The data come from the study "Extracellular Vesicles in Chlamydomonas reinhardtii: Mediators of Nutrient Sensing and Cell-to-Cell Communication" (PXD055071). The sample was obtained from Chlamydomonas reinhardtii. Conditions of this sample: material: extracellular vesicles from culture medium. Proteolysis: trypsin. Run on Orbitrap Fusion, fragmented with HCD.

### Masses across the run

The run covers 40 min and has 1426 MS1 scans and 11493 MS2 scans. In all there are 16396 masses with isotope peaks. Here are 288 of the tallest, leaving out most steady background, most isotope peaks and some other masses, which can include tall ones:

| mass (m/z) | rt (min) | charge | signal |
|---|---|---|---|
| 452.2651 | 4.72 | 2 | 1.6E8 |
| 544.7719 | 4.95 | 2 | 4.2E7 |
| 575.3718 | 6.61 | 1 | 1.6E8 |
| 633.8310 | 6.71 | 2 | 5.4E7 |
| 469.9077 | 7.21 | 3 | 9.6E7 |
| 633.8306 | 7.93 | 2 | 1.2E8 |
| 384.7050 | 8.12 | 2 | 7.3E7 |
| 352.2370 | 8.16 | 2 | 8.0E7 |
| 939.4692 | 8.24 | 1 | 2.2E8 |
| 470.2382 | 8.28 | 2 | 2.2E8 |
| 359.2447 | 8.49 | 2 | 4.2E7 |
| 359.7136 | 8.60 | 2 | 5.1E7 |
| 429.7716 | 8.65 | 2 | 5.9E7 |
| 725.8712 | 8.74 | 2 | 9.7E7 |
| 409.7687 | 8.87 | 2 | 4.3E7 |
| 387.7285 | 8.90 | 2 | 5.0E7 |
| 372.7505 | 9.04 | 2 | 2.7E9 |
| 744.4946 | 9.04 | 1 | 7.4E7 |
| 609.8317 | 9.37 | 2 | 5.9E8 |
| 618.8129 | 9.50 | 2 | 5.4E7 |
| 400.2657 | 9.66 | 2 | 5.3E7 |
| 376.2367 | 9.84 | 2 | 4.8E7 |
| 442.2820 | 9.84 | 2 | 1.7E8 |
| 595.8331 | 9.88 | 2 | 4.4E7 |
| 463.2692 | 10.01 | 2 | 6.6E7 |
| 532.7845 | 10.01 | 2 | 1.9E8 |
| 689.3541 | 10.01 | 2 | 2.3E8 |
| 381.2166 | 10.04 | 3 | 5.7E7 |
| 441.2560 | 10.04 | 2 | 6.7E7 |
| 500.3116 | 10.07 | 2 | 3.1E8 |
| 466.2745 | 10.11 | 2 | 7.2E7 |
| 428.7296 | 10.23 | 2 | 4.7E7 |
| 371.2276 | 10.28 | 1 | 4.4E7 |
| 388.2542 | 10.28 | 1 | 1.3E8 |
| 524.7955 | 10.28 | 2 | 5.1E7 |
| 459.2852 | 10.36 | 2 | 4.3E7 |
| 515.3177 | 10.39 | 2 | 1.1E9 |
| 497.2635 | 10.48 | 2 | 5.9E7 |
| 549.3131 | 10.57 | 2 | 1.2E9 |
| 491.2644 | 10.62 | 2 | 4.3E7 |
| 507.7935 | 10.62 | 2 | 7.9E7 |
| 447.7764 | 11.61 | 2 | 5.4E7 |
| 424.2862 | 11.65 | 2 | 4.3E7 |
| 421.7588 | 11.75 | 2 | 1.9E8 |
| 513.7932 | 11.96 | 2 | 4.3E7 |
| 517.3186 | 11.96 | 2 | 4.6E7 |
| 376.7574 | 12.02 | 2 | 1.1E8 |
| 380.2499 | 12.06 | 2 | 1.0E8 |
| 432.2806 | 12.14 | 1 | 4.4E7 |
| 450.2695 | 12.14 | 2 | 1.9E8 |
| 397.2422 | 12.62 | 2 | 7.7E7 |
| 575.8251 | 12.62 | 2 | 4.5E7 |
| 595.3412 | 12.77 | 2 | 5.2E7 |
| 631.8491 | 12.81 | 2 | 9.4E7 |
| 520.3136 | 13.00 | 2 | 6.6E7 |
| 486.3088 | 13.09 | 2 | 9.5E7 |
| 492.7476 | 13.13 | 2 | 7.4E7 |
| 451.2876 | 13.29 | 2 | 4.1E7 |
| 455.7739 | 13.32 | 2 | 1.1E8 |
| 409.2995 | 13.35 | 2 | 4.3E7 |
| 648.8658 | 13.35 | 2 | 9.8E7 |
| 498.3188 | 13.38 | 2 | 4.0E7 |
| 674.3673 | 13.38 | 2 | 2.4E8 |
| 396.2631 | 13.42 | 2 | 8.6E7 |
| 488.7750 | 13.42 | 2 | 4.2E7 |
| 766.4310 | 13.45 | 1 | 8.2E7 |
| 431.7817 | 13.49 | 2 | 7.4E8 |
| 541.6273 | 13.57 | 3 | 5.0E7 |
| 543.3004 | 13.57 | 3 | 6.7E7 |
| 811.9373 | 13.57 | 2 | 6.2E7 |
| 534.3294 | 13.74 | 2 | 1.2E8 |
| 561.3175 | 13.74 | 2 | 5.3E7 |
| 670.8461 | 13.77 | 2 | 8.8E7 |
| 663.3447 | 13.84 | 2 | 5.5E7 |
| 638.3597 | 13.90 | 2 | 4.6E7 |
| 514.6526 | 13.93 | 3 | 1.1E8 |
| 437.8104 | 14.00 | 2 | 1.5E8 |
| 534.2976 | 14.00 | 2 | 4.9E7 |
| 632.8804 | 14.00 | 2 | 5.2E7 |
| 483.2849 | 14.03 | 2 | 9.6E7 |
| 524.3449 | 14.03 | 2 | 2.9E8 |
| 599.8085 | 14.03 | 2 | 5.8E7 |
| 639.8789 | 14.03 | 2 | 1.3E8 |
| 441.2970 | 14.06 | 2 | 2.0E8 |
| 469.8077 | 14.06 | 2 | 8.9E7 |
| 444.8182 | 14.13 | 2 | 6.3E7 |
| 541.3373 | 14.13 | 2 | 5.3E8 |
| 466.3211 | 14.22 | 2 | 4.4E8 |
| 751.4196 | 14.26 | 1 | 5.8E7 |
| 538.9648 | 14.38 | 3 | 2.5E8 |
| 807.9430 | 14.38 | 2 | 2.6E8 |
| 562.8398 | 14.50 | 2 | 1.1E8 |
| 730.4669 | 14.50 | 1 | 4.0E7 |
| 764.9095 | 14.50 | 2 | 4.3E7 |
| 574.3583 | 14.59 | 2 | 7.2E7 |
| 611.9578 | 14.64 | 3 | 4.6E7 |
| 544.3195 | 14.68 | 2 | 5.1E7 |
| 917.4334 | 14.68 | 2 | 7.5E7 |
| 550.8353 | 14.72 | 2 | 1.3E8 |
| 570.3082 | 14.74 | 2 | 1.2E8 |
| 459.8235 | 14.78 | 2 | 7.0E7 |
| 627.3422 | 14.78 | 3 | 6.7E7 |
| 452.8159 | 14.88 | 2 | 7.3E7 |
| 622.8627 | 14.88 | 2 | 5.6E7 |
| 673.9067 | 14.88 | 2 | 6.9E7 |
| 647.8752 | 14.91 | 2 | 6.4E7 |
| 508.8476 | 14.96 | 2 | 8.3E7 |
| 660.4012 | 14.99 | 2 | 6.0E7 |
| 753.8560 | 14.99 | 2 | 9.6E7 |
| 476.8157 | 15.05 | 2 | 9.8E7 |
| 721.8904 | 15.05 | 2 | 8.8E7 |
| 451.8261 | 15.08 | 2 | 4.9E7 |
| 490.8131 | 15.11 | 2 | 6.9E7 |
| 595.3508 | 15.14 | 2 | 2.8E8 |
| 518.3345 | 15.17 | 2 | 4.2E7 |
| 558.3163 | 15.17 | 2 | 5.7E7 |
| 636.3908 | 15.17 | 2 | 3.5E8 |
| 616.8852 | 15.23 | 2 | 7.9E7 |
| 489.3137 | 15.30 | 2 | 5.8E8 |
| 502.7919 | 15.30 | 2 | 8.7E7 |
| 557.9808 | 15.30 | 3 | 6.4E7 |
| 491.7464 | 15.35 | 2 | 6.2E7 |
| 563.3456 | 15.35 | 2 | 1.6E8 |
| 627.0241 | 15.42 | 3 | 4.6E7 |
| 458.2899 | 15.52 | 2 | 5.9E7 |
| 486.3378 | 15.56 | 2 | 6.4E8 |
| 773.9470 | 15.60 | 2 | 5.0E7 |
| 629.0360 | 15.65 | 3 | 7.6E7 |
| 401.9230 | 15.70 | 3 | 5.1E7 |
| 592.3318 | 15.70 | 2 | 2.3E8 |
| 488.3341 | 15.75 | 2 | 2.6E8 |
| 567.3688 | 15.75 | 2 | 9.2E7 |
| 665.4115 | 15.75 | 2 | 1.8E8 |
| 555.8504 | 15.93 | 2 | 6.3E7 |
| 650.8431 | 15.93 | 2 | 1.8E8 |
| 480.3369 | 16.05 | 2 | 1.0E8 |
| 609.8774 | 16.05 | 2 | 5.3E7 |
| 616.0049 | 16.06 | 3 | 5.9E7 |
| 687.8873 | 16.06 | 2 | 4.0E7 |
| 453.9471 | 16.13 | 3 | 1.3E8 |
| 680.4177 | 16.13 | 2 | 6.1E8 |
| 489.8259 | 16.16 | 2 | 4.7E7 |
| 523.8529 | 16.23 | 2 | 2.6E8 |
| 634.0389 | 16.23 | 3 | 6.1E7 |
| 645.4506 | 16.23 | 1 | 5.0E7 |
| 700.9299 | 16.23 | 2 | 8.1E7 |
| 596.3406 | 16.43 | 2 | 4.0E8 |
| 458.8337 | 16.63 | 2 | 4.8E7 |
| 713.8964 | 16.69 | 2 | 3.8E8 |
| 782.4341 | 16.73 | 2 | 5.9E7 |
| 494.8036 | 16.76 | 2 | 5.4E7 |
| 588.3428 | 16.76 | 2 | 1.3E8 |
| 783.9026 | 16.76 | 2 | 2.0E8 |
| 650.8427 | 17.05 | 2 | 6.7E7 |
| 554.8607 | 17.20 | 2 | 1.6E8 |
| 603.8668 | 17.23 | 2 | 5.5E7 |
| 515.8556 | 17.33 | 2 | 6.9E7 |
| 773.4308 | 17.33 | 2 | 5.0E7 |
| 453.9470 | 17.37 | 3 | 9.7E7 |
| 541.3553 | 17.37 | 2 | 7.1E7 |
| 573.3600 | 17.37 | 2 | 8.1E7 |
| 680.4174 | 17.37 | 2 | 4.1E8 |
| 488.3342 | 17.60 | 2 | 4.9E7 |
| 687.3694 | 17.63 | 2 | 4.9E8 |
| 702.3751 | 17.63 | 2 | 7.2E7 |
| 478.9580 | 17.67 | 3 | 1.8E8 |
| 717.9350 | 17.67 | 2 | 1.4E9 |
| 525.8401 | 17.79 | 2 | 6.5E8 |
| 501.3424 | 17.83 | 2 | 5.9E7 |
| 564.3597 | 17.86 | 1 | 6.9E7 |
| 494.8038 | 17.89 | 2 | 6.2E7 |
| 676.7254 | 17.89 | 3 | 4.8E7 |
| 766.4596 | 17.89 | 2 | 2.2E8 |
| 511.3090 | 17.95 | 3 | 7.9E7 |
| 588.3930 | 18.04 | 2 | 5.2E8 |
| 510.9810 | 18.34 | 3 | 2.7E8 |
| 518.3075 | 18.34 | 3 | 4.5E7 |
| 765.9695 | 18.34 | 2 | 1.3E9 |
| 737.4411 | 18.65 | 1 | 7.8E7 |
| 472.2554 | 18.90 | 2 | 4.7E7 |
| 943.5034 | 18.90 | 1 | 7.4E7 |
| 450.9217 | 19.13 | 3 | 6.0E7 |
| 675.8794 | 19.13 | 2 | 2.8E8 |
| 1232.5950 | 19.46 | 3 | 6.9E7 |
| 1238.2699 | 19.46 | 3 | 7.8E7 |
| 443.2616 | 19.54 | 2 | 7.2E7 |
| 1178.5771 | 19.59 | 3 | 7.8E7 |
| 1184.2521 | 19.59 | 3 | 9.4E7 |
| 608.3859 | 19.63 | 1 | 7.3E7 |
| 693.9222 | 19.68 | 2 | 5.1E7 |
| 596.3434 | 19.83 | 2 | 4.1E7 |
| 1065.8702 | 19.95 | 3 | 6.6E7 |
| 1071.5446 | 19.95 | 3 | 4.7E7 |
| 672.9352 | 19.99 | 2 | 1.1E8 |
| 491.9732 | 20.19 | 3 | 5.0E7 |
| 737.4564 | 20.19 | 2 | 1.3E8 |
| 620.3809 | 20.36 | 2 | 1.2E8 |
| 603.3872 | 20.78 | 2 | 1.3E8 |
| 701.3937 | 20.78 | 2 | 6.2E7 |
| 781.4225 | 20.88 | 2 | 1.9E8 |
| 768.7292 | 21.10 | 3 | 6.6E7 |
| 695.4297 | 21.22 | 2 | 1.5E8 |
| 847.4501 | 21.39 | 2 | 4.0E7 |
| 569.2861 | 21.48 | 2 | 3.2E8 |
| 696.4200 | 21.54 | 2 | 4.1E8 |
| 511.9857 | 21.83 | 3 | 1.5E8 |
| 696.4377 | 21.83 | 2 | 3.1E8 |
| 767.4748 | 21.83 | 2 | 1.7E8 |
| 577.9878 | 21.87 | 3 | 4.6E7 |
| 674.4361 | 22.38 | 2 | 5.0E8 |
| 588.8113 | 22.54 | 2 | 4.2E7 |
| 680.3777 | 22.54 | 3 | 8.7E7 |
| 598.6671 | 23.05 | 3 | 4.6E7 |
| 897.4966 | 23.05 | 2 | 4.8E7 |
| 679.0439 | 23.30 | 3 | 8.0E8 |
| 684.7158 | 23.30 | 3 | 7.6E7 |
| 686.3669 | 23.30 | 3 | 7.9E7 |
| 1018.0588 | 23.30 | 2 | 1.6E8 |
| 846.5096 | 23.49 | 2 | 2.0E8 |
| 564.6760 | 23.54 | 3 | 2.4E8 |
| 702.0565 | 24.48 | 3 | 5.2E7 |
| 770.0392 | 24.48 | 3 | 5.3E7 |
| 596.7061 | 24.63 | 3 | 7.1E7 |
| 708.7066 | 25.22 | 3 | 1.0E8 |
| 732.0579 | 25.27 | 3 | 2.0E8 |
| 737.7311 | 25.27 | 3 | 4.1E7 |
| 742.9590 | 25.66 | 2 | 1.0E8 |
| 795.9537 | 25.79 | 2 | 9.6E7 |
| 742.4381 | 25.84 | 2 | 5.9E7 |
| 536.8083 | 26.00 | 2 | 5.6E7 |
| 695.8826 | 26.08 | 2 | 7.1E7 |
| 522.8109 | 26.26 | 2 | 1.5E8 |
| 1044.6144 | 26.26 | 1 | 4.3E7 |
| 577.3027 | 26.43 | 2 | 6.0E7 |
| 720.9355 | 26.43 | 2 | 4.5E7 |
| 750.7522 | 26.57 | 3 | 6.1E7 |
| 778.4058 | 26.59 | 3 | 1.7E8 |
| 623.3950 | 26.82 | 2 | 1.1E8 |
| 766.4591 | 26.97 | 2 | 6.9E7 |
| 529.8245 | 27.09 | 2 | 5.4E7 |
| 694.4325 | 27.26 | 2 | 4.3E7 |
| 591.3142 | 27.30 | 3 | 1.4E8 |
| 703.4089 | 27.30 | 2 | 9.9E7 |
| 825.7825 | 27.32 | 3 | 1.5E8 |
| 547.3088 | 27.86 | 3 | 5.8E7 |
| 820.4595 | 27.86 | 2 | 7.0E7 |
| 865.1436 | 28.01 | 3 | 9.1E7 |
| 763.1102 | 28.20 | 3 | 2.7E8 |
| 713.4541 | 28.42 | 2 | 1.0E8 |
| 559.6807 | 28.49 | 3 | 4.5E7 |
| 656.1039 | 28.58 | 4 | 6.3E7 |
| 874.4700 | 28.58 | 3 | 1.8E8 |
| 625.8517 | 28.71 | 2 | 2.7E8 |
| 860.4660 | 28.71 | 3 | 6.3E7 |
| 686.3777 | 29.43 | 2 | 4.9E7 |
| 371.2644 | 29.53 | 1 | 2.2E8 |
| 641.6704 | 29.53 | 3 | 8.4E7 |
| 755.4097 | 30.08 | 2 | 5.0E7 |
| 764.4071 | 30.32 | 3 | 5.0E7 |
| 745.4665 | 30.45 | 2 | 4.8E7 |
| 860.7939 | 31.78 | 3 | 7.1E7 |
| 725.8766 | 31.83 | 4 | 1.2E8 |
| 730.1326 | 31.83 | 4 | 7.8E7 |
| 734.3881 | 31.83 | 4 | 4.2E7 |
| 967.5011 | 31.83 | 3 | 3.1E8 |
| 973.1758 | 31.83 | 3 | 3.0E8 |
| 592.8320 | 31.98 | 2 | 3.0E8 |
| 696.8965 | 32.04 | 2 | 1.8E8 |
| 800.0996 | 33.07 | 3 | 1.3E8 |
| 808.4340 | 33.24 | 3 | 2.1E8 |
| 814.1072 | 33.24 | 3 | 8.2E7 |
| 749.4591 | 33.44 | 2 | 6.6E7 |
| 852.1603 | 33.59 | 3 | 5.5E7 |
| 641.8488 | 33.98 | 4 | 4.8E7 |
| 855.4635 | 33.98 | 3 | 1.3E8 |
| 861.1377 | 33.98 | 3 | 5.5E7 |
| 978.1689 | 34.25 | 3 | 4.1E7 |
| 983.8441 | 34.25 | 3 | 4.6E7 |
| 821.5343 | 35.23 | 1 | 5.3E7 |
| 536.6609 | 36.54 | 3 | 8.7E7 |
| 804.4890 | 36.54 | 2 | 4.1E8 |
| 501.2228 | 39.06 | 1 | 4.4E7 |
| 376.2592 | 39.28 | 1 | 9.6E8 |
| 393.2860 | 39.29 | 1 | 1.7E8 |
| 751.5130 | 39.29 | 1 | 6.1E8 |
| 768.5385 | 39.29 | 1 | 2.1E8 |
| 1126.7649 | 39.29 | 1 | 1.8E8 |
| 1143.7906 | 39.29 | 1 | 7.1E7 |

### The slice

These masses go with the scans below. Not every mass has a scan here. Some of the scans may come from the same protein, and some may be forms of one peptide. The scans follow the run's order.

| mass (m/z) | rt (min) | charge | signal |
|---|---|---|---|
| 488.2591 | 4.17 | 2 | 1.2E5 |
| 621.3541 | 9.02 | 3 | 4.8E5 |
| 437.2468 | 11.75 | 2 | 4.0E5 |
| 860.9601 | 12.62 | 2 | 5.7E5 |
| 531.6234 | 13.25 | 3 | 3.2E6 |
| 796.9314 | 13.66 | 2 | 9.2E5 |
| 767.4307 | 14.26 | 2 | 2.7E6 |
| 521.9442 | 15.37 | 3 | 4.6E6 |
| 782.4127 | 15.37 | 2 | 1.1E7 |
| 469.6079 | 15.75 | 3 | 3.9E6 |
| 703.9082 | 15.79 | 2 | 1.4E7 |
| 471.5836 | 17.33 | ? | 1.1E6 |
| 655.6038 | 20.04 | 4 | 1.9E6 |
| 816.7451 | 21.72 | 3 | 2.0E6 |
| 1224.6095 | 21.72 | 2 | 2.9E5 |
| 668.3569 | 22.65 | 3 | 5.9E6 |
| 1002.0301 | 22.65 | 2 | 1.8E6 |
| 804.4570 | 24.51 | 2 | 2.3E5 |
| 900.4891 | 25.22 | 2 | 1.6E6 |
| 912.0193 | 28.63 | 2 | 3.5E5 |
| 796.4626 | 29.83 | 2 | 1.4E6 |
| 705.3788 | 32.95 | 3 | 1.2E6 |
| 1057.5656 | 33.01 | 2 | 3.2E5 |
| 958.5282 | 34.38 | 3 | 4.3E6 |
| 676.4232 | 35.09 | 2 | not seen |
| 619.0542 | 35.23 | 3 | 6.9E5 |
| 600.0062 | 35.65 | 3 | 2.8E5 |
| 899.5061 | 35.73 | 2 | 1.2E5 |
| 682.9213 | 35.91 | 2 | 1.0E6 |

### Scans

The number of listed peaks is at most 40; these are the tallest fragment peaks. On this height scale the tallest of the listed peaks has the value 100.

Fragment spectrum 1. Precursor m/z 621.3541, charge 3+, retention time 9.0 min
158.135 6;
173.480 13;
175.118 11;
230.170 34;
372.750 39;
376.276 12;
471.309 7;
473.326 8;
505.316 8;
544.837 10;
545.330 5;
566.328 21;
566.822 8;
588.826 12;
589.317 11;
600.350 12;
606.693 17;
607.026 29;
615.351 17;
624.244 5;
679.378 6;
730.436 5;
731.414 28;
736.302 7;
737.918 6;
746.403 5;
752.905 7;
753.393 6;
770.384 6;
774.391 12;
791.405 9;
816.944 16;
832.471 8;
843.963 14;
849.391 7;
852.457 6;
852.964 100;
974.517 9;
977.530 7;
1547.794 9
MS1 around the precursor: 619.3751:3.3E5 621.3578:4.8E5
Ions assigned:
376.276,y1 +K(tmt)
505.316,y2 +E
731.414,y4 +PE
544.837,y5++ +K(tmt)
737.918,y8++ +EQE
774.391,b5
566.328,b6++ +K(tmt)
679.378,b8++ +PE
600.350,y6-H2O++
615.351,precursor-H2O+++
230.170,whole tag
ID: (tmt)-GTEQEK(tmt)PEEK(tmt)
Match confidence: 70%
Close rivals: another sequence or form (confidence 30%)

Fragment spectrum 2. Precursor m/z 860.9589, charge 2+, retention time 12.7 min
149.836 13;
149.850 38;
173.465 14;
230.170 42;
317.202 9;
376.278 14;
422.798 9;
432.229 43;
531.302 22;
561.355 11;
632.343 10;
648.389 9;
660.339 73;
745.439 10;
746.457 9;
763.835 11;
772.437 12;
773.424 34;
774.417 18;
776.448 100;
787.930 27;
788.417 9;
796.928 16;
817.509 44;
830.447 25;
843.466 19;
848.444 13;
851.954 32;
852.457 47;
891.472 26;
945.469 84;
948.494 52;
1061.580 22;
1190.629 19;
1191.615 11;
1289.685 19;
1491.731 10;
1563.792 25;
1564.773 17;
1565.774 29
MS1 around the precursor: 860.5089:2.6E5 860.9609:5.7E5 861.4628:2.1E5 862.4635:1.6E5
Ions assigned:
561.355,y3 +GK(tmt)Q
648.389,y4 +S
776.448,y6 +GA
891.472,y7 +N(deam)
948.494,y8 +G
1061.580,y9 +I
1190.629,y10 +E
1289.685,y11 +V
317.202,b1 +(tmt)-S
432.229,b2 +D
531.302,b3 +V
660.339,b4 +E
773.424,b5 +I
830.447,b6 +G
945.469,b7 +N(deam)
787.930,b12++
632.343,a4
851.954,precursor-H2O++
230.170,whole tag
852.457,precursor-H2O++ M+1
ID: (tmt)-SDVEIGN(deam)GASGK(tmt)Q
Match confidence: 99%

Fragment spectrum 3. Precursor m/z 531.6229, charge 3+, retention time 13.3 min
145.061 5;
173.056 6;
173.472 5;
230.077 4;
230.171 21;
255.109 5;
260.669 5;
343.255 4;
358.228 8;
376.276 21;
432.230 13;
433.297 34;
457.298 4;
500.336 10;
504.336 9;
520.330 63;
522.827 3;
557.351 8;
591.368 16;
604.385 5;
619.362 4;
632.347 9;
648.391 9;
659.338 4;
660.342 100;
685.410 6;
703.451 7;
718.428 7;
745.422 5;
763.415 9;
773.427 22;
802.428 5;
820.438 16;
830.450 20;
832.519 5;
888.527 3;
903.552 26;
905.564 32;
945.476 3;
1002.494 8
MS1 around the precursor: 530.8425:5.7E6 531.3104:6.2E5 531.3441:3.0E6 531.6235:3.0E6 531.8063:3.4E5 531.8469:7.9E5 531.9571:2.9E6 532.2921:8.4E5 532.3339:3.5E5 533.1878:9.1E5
Relative to scan 2, this peptide measures about 128.06 Da lighter. Shared peaks include scan 2's b2, b4, b5, b6 and b7. Shifted by that mass: scan 2's y3 to 433.297 (y2 here), y4 to 520.330 (y3 here), y6 to 648.391 (y5 here), y7 to 763.415 (y6 here), y8 to 820.438 (y7 here).
Ions assigned:
376.276,y1 +K(tmt)
433.297,y2 +G
520.330,y3 +S
260.669,y3++
591.368,y4 +A
648.391,y5 +G
763.415,y6 +N(deam)
820.438,y7 +G
432.230,b2 +(tmt)-SD
660.342,b4 +VE
773.427,b5 +I
830.450,b6 +G
945.476,b7 +N(deam)
1002.494,b8 +G
802.428,y7-H2O
632.347,a4
145.061,int(SG)
173.056,int(GN(deam))
230.077,int(GN(deam)G)
230.171,whole tag
ID: (tmt)-SDVEIGN(deam)GASGK(tmt)
Match confidence: 99%

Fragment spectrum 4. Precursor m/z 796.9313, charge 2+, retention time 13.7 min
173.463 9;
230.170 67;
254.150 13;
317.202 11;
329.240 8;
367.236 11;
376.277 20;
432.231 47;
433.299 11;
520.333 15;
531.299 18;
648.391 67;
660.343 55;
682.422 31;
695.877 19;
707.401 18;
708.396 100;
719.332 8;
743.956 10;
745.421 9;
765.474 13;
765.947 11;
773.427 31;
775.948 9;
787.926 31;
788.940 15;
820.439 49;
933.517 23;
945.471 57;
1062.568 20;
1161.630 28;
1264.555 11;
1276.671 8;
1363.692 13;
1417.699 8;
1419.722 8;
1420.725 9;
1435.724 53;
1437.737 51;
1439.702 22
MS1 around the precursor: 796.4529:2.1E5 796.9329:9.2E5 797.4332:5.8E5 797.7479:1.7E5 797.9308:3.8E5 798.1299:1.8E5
The same neutral mass as scan 3, in a different charge state and at about the same time. The peaks in common include that scan's b4, b5, b7, y1, y2, y3, y5 and y7.
Ions assigned:
376.277,y1 +K(tmt)
433.299,y2 +G
520.333,y3 +S
648.391,y5 +GA
820.439,y7 +GN(deam)
933.517,y8 +I
1062.568,y9 +E
1161.630,y10 +V
1276.671,y11 +D
317.202,b1 +(tmt)-S
432.231,b2 +D
531.299,b3 +V
660.343,b4 +E
773.427,b5 +I
945.471,b7 +GN(deam)
787.926,precursor-H2O++
230.170,whole tag
ID: (tmt)-SDVEIGN(deam)GASGK(tmt)
Match confidence: 99%

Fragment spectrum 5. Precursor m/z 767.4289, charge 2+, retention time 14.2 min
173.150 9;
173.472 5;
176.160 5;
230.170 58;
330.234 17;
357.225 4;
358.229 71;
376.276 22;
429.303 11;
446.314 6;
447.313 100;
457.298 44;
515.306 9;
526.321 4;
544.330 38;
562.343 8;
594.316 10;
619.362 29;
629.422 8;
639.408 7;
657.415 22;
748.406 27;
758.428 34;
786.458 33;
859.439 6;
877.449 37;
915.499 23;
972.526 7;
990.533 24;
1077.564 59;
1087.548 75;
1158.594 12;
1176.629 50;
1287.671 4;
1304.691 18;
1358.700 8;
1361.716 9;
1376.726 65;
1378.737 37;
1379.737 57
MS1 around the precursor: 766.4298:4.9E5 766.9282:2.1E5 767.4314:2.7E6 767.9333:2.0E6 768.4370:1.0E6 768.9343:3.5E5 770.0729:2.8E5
Ions assigned:
376.276,y1 +K(tmt)
447.313,y2 +A
562.343,y3 +D
619.362,y4 +G
748.406,y5 +E
877.449,y6 +E
990.533,y7 +I
1077.564,y8 +S
1176.629,y9 +V
358.229,b1 +(tmt)-Q
457.298,b2 +V
544.330,b3 +S
657.415,b4 +I
786.458,b5 +E
915.499,b6 +E
972.526,b7 +G
1087.548,b8 +D
1158.594,b9 +A
859.439,y6-H2O
526.321,b3-H2O
639.408,b4-H2O
330.234,a1
429.303,a2
629.422,a4
758.428,precursor-H2O++
230.170,whole tag
ID: (tmt)-QVSIEEGDAK(tmt)
Match confidence: 99%

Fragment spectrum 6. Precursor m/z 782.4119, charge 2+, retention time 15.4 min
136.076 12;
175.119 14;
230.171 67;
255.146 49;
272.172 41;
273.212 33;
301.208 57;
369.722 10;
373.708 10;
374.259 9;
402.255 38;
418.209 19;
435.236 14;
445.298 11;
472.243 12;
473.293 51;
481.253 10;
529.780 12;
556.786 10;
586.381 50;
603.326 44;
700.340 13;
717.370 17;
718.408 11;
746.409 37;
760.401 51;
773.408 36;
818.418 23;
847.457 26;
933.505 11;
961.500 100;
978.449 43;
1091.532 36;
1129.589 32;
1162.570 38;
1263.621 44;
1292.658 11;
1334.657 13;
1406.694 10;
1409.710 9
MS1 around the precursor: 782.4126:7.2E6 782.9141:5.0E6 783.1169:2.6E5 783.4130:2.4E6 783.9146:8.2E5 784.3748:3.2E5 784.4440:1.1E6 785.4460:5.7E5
Ions assigned:
175.119,y1 +R
272.172,y2 +P
435.236,y3 +Y
603.326,y5 +PA
717.370,y6 +N
818.418,y7 +T
978.449,y8 +C(cam)
1091.532,y9 +L
1162.570,y10 +A
1263.621,y11 +T
301.208,b1 +(tmt)-A
402.255,b2 +T
473.293,b3 +A
586.381,b4 +L
746.409,b5 +C(cam)
847.457,b6 +T
961.500,b7 +N
1129.589,b9 +PA
1292.658,b10 +Y
255.146,y2-NH3
418.209,y3-NH3
700.340,y6-NH3
273.212,a1
374.259,a2
445.298,a3
933.505,a7
773.408,precursor-H2O++
136.076,imm. Y
230.171,whole tag
ID: (tmt)-ATALC(cam)TNPAYPR
Match confidence: 99%

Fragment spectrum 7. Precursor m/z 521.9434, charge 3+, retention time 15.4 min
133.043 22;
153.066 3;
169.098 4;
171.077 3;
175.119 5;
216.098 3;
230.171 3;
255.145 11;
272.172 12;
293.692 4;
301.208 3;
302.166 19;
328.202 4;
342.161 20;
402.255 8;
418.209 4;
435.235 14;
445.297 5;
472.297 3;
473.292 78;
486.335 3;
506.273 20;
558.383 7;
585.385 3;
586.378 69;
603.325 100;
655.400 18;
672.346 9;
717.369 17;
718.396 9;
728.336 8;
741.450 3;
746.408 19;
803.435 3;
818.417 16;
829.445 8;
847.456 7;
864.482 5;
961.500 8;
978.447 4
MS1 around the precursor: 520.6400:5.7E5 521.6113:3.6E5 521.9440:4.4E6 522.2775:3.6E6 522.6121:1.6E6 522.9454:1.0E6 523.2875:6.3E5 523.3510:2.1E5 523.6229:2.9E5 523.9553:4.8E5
The same neutral mass as scan 6, in a different charge state and at about the same time. Recurring here: that scan's b7, y1, y2, y3, y5, y6, y7 and y8.
Ions assigned:
175.119,y1 +R
272.172,y2 +P
435.235,y3 +Y
506.273,y4 +A
603.325,y5 +P
302.166,y5++
717.369,y6 +N
818.417,y7 +T
978.447,y8 +C(cam)
301.208,b1 +(tmt)-A
402.255,b2 +T
473.292,b3 +A
586.378,b4 +L
746.408,b5 +C(cam)
847.456,b6 +T
961.500,b7 +N
255.145,y2-NH3
418.209,y3-NH3
829.445,b6-H2O
445.297,a3
558.383,a4
169.098,int(PA)
216.098,int(TN)
133.043,imm. C(cam)
230.171,whole tag
ID: (tmt)-ATALC(cam)TNPAYPR
Match confidence: 99%

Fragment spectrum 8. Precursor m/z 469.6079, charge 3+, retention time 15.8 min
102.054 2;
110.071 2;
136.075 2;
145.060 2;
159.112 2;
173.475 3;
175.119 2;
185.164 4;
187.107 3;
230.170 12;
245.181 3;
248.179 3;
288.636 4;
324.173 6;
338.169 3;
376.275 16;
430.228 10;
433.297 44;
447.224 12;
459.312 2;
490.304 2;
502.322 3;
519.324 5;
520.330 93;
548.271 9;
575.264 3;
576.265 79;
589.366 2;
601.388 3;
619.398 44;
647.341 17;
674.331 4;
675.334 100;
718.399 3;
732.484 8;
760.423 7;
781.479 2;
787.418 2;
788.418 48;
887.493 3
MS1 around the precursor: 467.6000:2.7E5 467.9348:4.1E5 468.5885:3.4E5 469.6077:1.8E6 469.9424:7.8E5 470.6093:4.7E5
Ions assigned:
376.275,y1 +K(tmt)
433.297,y2 +G
520.330,y3 +S
619.398,y4 +V
732.484,y5 +I
447.224,b2 +(tmt)-GC(cam)
576.265,b3 +E
675.334,b4 +V
788.418,b5 +I
887.493,b6 +V
502.322,y3-H2O
601.388,y4-H2O
548.271,a3
647.341,a4
760.423,a5
145.060,int(SG)
159.112,int(VS-CO)
187.107,int(VS)
102.054,imm. E
230.170,whole tag
ID: (tmt)-GC(cam)EVIVSGK(tmt)
Match confidence: 99%

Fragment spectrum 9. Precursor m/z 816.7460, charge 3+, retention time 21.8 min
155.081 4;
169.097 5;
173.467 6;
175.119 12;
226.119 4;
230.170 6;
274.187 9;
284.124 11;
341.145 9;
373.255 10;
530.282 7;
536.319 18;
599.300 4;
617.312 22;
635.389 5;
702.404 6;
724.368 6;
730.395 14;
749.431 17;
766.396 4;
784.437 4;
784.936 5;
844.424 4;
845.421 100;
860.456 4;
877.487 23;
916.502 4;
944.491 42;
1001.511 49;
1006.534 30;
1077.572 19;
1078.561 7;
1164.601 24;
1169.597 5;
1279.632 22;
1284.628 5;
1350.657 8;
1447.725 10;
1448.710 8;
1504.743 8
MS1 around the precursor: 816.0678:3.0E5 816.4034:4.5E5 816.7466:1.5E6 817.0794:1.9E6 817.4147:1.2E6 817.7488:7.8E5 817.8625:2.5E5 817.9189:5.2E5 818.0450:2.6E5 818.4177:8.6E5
Ions assigned:
175.119,y1 +R
274.187,y2 +V
373.255,y3 +V
536.319,y4 +Y
635.389,y5 +V
749.431,y6 +N
877.487,y7 +Q
1006.534,y8 +E
1077.572,y9 +A
1164.601,y10 +S
1279.632,y11 +D
1350.657,y12 +A
1447.725,y13 +P
724.368,y13++
1504.743,y14 +G
530.282,b3 +(tmt)-GEN
617.312,b4 +S
730.395,b5 +I
845.421,b6 +D
944.491,b7 +V
1001.511,b8 +G
1169.597,b10 +PA
1284.628,b11 +D
860.456,y7-NH3
599.300,b4-H2O
155.081,int(GP)
169.097,int(PA)
226.119,int(GPA)
284.124,int(PAD)
341.145,int(GPAD)
230.170,whole tag
ID: (tmt)-GENSIDVGPADSAEQNVYVVR
Match confidence: 99%

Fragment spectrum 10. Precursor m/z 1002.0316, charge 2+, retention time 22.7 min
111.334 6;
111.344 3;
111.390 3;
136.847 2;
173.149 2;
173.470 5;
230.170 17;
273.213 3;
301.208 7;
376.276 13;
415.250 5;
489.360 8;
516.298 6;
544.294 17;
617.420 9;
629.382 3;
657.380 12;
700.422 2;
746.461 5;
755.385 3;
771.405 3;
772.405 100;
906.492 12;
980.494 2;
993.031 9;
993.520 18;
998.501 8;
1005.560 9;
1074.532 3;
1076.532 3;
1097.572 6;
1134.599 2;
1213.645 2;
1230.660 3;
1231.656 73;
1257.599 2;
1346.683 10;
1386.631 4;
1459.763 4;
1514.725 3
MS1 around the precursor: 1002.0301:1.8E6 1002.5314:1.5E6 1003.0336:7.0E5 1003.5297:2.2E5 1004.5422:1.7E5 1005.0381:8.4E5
Ions assigned:
376.276,y1 +K(tmt)
489.360,y2 +L
617.420,y3 +Q
746.461,y4 +E
906.492,y5 +C(cam)
1005.560,y6 +V
1134.599,y7 +E
1231.656,y8 +P
1346.683,y9 +D
1459.763,y10 +L
301.208,b1 +(tmt)-A
415.250,b2 +N
544.294,b3 +E
657.380,b4 +L
772.405,b5 +D
998.501,b7 +PE
1097.572,b8 +V
1257.599,b9 +C(cam)
1386.631,b10 +E
1213.645,y8-H2O
755.385,b5-NH3
980.494,b7-H2O
273.213,a1
516.298,a3
629.382,a4
993.031,precursor-H2O++
993.520,precursor-NH3++
230.170,whole tag
ID: (tmt)-ANELDPEVC(cam)EQLK(tmt)
Match confidence: 99%

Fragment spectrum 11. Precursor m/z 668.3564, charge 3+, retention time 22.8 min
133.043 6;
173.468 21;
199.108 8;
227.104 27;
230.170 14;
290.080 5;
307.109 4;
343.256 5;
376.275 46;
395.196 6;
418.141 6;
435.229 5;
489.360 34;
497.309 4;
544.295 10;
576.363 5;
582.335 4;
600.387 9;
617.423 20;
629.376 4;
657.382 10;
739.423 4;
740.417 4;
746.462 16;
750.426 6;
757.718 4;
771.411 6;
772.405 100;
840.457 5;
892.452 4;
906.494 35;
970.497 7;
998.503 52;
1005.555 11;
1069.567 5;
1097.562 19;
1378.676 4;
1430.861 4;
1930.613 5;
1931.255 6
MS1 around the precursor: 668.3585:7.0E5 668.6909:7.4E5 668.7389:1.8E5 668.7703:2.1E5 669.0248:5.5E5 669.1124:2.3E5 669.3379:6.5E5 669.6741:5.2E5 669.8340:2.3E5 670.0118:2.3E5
The same neutral mass as scan 10, in a different charge state and at about the same time. The peaks in common include that scan's b7, b8, y1, y2, y3, y4, y5 and y6.
Ions assigned:
376.275,y1 +K(tmt)
489.360,y2 +L
617.423,y3 +Q
746.462,y4 +E
906.494,y5 +C(cam)
1005.555,y6 +V
544.295,b3 +(tmt)-ANE
657.382,b4 +L
772.405,b5 +D
998.503,b7 +PE
1097.562,b8 +V
600.387,y3-NH3
199.108,int(PE-CO)
227.104,int(PE)
290.080,int(C(cam)E)
418.141,int(C(cam)EQ)
133.043,imm. C(cam)
230.170,whole tag
ID: (tmt)-ANELDPEVC(cam)EQLK(tmt)
Match confidence: 99%

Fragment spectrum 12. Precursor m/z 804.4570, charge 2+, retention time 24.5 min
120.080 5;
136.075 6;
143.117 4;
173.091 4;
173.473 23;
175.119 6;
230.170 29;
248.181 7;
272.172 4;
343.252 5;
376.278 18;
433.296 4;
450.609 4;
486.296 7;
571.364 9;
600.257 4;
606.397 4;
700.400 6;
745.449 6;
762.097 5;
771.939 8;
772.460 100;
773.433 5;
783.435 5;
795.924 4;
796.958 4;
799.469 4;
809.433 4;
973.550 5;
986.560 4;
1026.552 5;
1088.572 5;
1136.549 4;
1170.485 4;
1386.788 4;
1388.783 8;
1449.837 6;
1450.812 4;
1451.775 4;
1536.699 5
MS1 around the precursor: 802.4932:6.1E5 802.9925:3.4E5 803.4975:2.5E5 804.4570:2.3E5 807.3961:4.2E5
Ions assigned:
376.278,y1 +K(tmt)
809.433,y5
343.252,b1 +(tmt)-L
571.364,b3 +LD
700.400,b4 +E
799.469,b5 +V
973.550,y7-CH4SO
1088.572,y8-CH4SO
230.170,whole tag
ID: (tmt)-LLDEVTNM(ox)AK(tmt)
Match confidence: 90%

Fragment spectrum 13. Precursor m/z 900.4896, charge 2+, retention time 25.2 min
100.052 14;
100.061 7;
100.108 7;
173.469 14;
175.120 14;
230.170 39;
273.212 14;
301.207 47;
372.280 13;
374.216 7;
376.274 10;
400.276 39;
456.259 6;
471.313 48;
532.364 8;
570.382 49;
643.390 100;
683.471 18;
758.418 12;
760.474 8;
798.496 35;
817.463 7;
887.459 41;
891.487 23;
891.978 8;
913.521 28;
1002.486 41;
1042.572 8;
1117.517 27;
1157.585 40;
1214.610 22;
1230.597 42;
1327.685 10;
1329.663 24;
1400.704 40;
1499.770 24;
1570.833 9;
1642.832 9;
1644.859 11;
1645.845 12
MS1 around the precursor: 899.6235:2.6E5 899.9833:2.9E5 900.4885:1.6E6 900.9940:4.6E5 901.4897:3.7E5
Ions assigned:
175.120,y1 +R
374.216,y4 +GAA
643.390,y7 +GIV
758.418,y8 +D
887.459,y9 +E
1002.486,y10 +D
1117.517,y11 +D
1230.597,y12 +L
1329.663,y13 +V
1400.704,y14 +A
1499.770,y15 +V
301.207,b1 +(tmt)-A
400.276,b2 +V
471.313,b3 +A
570.382,b4 +V
683.471,b5 +L
798.496,b6 +D
913.521,b7 +D
1042.572,b8 +E
1157.585,b9 +D
1214.610,b10 +G
1327.685,b11 +I
456.259,y5-NH3
273.212,a1
372.280,a2
891.487,precursor-H2O++
891.978,precursor-NH3++
230.170,whole tag
ID: (tmt)-AVAVLDDEDGIVGAAR
Match confidence: 99%

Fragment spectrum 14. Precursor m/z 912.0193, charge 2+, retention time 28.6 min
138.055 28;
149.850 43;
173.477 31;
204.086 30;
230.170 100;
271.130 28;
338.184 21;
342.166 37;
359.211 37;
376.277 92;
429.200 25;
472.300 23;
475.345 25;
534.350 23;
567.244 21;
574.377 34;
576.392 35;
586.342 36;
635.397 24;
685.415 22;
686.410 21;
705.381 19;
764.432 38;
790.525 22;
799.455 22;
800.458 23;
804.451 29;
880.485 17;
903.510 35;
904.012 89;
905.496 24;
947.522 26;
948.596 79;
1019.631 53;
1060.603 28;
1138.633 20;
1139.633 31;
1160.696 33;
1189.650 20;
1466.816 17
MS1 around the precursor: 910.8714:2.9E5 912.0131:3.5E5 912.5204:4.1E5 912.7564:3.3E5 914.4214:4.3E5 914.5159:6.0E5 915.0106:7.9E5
Ions assigned:
376.277,y1 +K(tmt)
534.350,y3 +SA
635.397,y4 +T
764.432,y5 +E
1138.633,y8 +NFI
359.211,b1 +(tmt)-E
472.300,b2 +L
586.342,b3 +N
685.415,b4 +V
799.455,b5 +N
903.510,precursor-NH3++
230.170,whole tag
ID: (tmt)-ELNVNFIETSAK(tmt)
Match confidence: 99%

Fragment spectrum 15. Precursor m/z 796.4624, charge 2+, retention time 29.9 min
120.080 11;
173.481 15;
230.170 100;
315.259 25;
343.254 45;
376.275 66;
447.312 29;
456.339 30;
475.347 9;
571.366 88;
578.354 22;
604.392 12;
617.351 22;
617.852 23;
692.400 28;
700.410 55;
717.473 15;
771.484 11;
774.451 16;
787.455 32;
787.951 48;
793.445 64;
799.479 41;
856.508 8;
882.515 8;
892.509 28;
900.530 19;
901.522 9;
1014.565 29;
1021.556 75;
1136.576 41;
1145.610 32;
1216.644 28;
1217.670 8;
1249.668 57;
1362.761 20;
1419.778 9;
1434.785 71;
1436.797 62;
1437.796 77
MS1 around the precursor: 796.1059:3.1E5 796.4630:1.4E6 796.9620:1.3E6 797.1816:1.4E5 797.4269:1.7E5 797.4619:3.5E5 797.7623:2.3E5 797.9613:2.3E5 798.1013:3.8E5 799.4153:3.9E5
Against scan 12, this peptide measures about 15.99 Da lighter. The peaks in common include scan 12's b1, b3, b4, b5 and y1. Moved by the same mass: scan 12's y5 to 793.445.
Ions assigned:
376.275,y1 +K(tmt)
447.312,y2 +A
578.354,y3 +M
692.400,y4 +N
793.445,y5 +T
892.509,y6 +V
1021.556,y7 +E
1136.576,y8 +D
1249.668,y9 +L
343.254,b1 +(tmt)-L
456.339,b2 +L
571.366,b3 +D
700.410,b4 +E
799.479,b5 +V
900.530,b6 +T
1014.565,b7 +N
1145.610,b8 +M
1216.644,b9 +A
882.515,b6-H2O
315.259,a1
771.484,a5
787.455,precursor-H2O++
787.951,precursor-NH3++
230.170,whole tag
ID: (tmt)-LLDEVTNMAK(tmt)
Match confidence: 99%

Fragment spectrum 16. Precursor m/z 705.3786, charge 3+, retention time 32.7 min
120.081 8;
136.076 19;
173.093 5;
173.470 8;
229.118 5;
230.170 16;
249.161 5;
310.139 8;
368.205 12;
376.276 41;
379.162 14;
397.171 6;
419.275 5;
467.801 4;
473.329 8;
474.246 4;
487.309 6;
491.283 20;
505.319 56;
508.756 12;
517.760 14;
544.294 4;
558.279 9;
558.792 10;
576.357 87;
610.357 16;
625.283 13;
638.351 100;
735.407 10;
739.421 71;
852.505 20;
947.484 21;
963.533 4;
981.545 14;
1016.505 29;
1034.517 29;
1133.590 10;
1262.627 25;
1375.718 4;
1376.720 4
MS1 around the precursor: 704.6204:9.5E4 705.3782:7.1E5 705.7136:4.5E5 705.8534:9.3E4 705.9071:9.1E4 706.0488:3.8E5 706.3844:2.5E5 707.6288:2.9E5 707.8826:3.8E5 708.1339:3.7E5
Ions assigned:
376.276,y1 +K(tmt)
505.319,y2 +E
576.357,y3 +A
739.421,y4 +Y
852.505,y5 +L
981.545,y6 +E
491.283,b2 +(tmt)-FN
638.351,b3 +F
735.407,b4 +P
947.484,b6 +PD
1034.517,b7 +S
1133.590,b8 +V
1262.627,b9 +E
1375.718,b10 +L
487.309,y2-H2O
963.533,y6-H2O
1016.505,b7-H2O
610.357,a3
229.118,int(VE)
310.139,int(PPD)
397.171,int(PPDS)
625.283,int(PPDSVE)
120.081,imm. F
136.076,imm. Y
230.170,whole tag
1376.720,b10 M+1
ID: (tmt)-FNFPPDSVELYAEK(tmt)
Match confidence: 99%

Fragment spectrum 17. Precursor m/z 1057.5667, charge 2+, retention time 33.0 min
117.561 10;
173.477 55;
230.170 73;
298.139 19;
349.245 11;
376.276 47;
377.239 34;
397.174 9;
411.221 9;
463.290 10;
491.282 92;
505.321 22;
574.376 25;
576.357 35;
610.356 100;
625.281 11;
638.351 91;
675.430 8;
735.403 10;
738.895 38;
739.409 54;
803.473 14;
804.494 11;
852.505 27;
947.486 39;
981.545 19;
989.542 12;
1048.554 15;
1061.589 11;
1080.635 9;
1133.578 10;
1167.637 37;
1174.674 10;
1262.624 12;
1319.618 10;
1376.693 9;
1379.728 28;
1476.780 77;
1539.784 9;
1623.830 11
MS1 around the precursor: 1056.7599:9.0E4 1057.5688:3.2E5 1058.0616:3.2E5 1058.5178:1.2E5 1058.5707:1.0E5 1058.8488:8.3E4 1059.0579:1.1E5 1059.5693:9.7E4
The same neutral mass as scan 16, in a different charge state and at about the same time. Recurring here: scan 16's b6, b8, b9, y1, y2, y3, y5 and y6.
Ions assigned:
376.276,y1 +K(tmt)
505.321,y2 +E
576.357,y3 +A
852.505,y5 +LY
981.545,y6 +E
1167.637,y8 +SV
1379.728,y10 +PD
1476.780,y11 +P
738.895,y11++
377.239,b1 +(tmt)-F
491.282,b2 +N
638.351,b3 +F
735.403,b4 +P
947.486,b6 +PD
1133.578,b8 +SV
1262.624,b9 +E
349.245,a1
463.290,a2
610.356,a3
1048.554,precursor-H2O++
397.174,int(PPDS)
625.281,int(PPDSVE)
230.170,whole tag
ID: (tmt)-FNFPPDSVELYAEK(tmt)
Match confidence: 99%

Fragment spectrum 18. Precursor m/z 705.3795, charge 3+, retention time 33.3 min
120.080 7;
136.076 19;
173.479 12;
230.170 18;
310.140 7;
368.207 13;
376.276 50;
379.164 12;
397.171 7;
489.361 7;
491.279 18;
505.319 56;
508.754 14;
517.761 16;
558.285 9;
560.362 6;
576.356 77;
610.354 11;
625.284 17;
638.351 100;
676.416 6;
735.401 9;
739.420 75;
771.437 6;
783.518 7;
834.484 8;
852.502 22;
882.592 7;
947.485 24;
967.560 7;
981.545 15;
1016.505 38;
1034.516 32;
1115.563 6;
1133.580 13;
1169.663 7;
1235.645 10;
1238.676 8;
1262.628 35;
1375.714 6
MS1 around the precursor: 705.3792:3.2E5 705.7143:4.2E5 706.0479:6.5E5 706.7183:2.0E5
Same neutral mass as scan 17, in a different charge state and at about the same time. Shared peaks include that scan's b6, b8, b9, y1, y2, y3, y5 and y6.
Ions assigned:
376.276,y1 +K(tmt)
505.319,y2 +E
576.356,y3 +A
739.420,y4 +Y
852.502,y5 +L
981.545,y6 +E
491.279,b2 +(tmt)-FN
638.351,b3 +F
735.401,b4 +P
947.485,b6 +PD
1034.516,b7 +S
1133.580,b8 +V
1262.628,b9 +E
1375.714,b10 +L
1016.505,b7-H2O
1115.563,b8-H2O
610.354,a3
310.140,int(PPD)
397.171,int(PPDS)
625.284,int(PPDSVE)
120.080,imm. F
136.076,imm. Y
230.170,whole tag
ID: (tmt)-FNFPPDSVELYAEK(tmt)
Match confidence: 99%

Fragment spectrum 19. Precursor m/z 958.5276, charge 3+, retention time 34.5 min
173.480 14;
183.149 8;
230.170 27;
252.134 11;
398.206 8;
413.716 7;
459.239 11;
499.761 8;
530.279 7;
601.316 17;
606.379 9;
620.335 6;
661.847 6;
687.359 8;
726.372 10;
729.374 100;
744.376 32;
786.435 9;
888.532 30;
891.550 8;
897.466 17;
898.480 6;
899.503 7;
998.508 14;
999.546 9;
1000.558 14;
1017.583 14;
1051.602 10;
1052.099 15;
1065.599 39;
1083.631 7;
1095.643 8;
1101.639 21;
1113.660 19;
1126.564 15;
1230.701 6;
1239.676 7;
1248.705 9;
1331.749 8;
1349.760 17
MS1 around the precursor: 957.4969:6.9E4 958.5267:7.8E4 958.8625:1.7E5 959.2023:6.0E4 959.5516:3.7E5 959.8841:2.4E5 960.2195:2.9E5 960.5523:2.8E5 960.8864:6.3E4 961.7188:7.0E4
Ions assigned:
744.376,y7
1101.639,y8 +K(tmt)
1248.705,y9 +F
1349.760,y10 +T
459.239,b2 +(tmt)-ND
530.279,b3 +A
601.316,b4 +A
729.374,b5 +Q
897.466,b7 +PA
998.508,b8 +T
1126.564,b9 +Q
1239.676,b10 +I
1065.599,b16++
726.372,y7-H2O
1083.631,y8-H2O
1230.701,y9-H2O
1331.749,y10-H2O
398.206,int(QPAT)
606.379,int(TFK(tmt))
230.170,whole tag
ID: (tmt)-NDAAQPATQITALTFK(tmt)PLDGTLE
Match confidence: 99%

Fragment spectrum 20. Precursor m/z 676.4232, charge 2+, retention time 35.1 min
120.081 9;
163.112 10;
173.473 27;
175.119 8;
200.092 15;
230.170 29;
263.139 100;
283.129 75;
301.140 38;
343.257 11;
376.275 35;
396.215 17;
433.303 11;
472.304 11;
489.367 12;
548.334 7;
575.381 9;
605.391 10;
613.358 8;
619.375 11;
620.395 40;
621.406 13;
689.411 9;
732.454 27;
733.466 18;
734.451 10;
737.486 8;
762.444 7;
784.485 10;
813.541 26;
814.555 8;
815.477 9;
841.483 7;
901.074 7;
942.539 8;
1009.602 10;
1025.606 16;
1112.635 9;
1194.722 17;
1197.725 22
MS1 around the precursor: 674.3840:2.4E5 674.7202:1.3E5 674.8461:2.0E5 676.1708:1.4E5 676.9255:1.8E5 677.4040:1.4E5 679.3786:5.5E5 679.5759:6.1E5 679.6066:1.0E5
Ions assigned:
376.275,y1 +K(tmt)
620.395,y3 +PF
733.466,y4 +L
1009.602,y6 +EF
343.257,b1 +(tmt)-L
472.304,b2 +E
619.375,b3 +F
732.454,b4 +L
120.081,imm. F
230.170,whole tag
ID: (tmt)-LEFLPFK(tmt)
Match confidence: 60%
Close rivals: another sequence or form (confidence 40%)

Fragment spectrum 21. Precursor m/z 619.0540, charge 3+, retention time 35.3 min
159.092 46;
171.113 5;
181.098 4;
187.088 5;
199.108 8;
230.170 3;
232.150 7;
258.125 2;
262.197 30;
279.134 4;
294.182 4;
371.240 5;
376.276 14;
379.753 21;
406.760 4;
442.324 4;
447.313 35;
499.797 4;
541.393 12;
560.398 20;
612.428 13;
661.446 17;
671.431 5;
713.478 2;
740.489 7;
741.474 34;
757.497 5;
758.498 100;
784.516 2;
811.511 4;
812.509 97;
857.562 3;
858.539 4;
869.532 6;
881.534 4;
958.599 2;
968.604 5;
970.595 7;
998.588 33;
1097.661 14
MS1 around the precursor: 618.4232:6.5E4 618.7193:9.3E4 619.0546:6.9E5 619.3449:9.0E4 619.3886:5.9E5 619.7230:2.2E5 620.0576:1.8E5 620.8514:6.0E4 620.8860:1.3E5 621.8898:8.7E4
Ions assigned:
376.276,y1 +K(tmt)
447.313,y2 +A
560.398,y3 +I
661.446,y4 +T
758.498,y5 +P
379.753,y5++
857.562,y6 +V
442.324,b2 +(tmt)-VL
541.393,b3 +V
612.428,b4 +A
741.474,b5 +E
812.509,b6 +A
998.588,b7 +W
1097.661,b8 +V
740.489,y5-H2O
371.240,y5-NH3++
713.478,a5
784.516,a6
970.595,a7
171.113,int(VA)
181.098,int(PT-H2O)
199.108,int(PT)
258.125,int(AW)
159.092,imm. W
230.170,whole tag
ID: (tmt)-VLVAEAWVPTIAK(tmt)
Match confidence: 99%

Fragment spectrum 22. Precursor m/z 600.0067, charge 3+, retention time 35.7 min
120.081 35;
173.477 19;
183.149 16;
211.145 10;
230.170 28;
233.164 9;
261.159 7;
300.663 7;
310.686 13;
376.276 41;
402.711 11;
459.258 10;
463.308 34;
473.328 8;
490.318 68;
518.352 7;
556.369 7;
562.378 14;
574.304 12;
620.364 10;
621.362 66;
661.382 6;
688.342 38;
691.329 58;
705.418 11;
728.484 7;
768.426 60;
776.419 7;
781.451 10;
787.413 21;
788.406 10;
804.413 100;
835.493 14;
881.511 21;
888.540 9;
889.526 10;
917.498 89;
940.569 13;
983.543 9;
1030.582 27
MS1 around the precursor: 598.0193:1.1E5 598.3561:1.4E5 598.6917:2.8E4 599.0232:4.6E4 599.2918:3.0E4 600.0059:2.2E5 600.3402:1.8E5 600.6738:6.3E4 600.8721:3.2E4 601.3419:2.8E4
Ions assigned:
376.276,y1 +K(tmt)
490.318,y2 +N
621.362,y3 +M
768.426,y4 +F
881.511,y5 +L
691.329,b4
804.413,b5 +L
917.498,b6 +L
1030.582,b7 +L
776.419,a5
233.164,int(LF-CO)
261.159,int(LF)
120.081,imm. F
230.170,whole tag
ID: (tmt)-TEC(cam)ALLLFMNK(tmt)
Match confidence: 98%

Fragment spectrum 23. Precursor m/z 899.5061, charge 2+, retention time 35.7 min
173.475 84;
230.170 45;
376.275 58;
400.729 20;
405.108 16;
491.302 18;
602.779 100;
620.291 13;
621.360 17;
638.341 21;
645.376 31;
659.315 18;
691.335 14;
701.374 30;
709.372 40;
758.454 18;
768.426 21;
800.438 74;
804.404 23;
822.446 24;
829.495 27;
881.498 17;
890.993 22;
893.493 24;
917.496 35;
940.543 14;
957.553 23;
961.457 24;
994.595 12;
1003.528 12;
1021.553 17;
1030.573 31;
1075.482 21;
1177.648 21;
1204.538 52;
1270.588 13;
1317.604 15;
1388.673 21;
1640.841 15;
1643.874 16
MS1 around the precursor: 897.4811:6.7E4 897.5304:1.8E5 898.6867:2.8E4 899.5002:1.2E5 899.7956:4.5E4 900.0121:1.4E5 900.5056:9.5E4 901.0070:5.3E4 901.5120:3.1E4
Same neutral mass as scan 22, in a different charge state and at about the same time. The peaks in common include scan 22's b4, b5, b6, b7, y1, y3 and y4.
Ions assigned:
376.275,y1 +K(tmt)
621.360,y3 +MN
768.426,y4 +F
994.595,y6 +LL
620.291,b3 +(tmt)-TEC(cam)
691.335,b4 +A
804.404,b5 +L
917.496,b6 +L
1030.573,b7 +L
1177.648,b8 +F
890.993,precursor-NH3++
230.170,whole tag
ID: (tmt)-TEC(cam)ALLLFMNK(tmt)
Match confidence: 95%

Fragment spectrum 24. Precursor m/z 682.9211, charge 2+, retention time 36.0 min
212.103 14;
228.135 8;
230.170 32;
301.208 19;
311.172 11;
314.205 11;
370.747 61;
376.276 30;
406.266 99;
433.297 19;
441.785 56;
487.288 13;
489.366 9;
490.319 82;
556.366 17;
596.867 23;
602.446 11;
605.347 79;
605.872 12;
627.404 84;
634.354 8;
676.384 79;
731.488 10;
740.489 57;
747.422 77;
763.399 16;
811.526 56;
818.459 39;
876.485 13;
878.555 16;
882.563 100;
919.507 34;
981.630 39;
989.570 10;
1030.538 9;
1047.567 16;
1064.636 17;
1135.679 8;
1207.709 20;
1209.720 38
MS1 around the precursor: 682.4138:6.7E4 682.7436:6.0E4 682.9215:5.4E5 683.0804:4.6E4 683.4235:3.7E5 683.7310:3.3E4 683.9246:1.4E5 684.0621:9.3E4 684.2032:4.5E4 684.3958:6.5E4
Ions assigned:
376.276,y1 +K(tmt)
602.446,y3 +LL
731.488,y4 +E
878.555,y5 +F
1064.636,y6 +W
301.208,b1 +(tmt)-A
487.288,b2 +W
634.354,b3 +F
763.399,b4 +E
876.485,b5 +L
989.570,b6 +L
230.170,whole tag
ID: (tmt)-AWFELLK(tmt)
Match confidence: 90%

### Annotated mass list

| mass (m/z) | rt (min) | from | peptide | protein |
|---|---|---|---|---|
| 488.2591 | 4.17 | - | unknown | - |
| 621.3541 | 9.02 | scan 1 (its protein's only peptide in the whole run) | (tmt)-GTEQEK(tmt)PEEK(tmt) (uncertain) | Uncharacterized protein (A8IGT6), if the peptide is right (rests on one peptide) |
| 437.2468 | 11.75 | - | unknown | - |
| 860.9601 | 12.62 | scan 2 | (tmt)-SDVEIGN(deam)GASGK(tmt)Q | Calcium-transporting ATPase (A0A2K3DDM4) |
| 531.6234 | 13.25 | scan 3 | (tmt)-SDVEIGN(deam)GASGK(tmt) | Calcium-transporting ATPase (A0A2K3DDM4) |
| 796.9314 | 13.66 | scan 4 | (tmt)-SDVEIGN(deam)GASGK(tmt) | Calcium-transporting ATPase (A0A2K3DDM4) |
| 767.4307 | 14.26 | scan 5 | (tmt)-QVSIEEGDAK(tmt) | Uncharacterized protein (A8HN42) |
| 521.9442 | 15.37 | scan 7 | (tmt)-ATALC(cam)TNPAYPR | Calcium-transporting ATPase (A0A2K3DDM4) |
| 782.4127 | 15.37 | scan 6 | (tmt)-ATALC(cam)TNPAYPR | Calcium-transporting ATPase (A0A2K3DDM4) |
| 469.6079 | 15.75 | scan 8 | (tmt)-GC(cam)EVIVSGK(tmt) | 40S ribosomal protein S3 (A0A2K3E2C7) |
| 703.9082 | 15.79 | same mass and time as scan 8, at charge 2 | (tmt)-GC(cam)EVIVSGK(tmt) | 40S ribosomal protein S3 (A0A2K3E2C7) |
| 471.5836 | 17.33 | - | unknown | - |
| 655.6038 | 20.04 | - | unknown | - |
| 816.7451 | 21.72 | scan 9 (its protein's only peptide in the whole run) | (tmt)-GENSIDVGPADSAEQNVYVVR | Phosphoglycerate mutase-like protein (A0A2K3DWR3) (rests on one peptide) |
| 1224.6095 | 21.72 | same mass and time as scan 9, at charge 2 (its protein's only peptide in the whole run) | (tmt)-GENSIDVGPADSAEQNVYVVR | Phosphoglycerate mutase-like protein (A0A2K3DWR3) (rests on one peptide) |
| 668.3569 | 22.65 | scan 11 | (tmt)-ANELDPEVC(cam)EQLK(tmt) | Calcium-transporting ATPase (A0A2K3DDM4) |
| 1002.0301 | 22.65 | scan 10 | (tmt)-ANELDPEVC(cam)EQLK(tmt) | Calcium-transporting ATPase (A0A2K3DDM4) |
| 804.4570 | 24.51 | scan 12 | (tmt)-LLDEVTNM(ox)AK(tmt) | Calcium-transporting ATPase (A0A2K3DDM4) |
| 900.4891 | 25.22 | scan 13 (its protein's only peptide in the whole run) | (tmt)-AVAVLDDEDGIVGAAR | Ion transport domain-containing protein (A0A2K3D953) (rests on one peptide) |
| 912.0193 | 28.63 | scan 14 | (tmt)-ELNVNFIETSAK(tmt) | Uncharacterized protein (A8HN42) |
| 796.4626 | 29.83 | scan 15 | (tmt)-LLDEVTNMAK(tmt) | Calcium-transporting ATPase (A0A2K3DDM4) |
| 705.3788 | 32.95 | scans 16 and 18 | (tmt)-FNFPPDSVELYAEK(tmt) | 40S ribosomal protein S3 (A0A2K3E2C7) |
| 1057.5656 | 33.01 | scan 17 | (tmt)-FNFPPDSVELYAEK(tmt) | 40S ribosomal protein S3 (A0A2K3E2C7) |
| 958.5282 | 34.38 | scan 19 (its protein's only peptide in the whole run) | (tmt)-NDAAQPATQITALTFK(tmt)PLDGTLE | Uncharacterized protein (A8IT67) (rests on one peptide) |
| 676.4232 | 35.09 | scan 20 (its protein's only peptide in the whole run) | (tmt)-LEFLPFK(tmt) (uncertain) | Uncharacterized protein (A0A2K3DGE4), if the peptide is right (rests on one peptide) |
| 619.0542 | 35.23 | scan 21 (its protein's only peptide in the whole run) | (tmt)-VLVAEAWVPTIAK(tmt) | V-type proton ATPase subunit a (A8J1K0) (rests on one peptide) |
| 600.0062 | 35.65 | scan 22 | (tmt)-TEC(cam)ALLLFMNK(tmt) | Calcium-transporting ATPase (A0A2K3DDM4) |
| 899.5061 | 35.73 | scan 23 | (tmt)-TEC(cam)ALLLFMNK(tmt) | Calcium-transporting ATPase (A0A2K3DDM4) |
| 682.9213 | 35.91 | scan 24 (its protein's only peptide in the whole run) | (tmt)-AWFELLK(tmt) | IFT27 (rests on one peptide) |

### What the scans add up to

- Scans 2, 3, 4, 6, 7, 10, 11, 12, 15, 22 and 23: 6 peptides of Calcium-transporting ATPase (CHLRE_09g388850v5, A0A2K3DDM4). These scans cover residues 411-423, 449-459, 534-543, 951-962 and 1156-1168 of its 1168 residues.
- Scans 5 and 14: 2 peptides of Uncharacterized protein (CHLRE_01g047550v5, A8HN42). These scans cover residues 133-142 and 145-156 of its 211 residues.
- Scans 8, 16, 17 and 18: 2 peptides of 40S ribosomal protein S3 (CHLRE_02g102250v5, A0A2K3E2C7). These scans cover residues 34-47 and 90-98 of its 187 residues.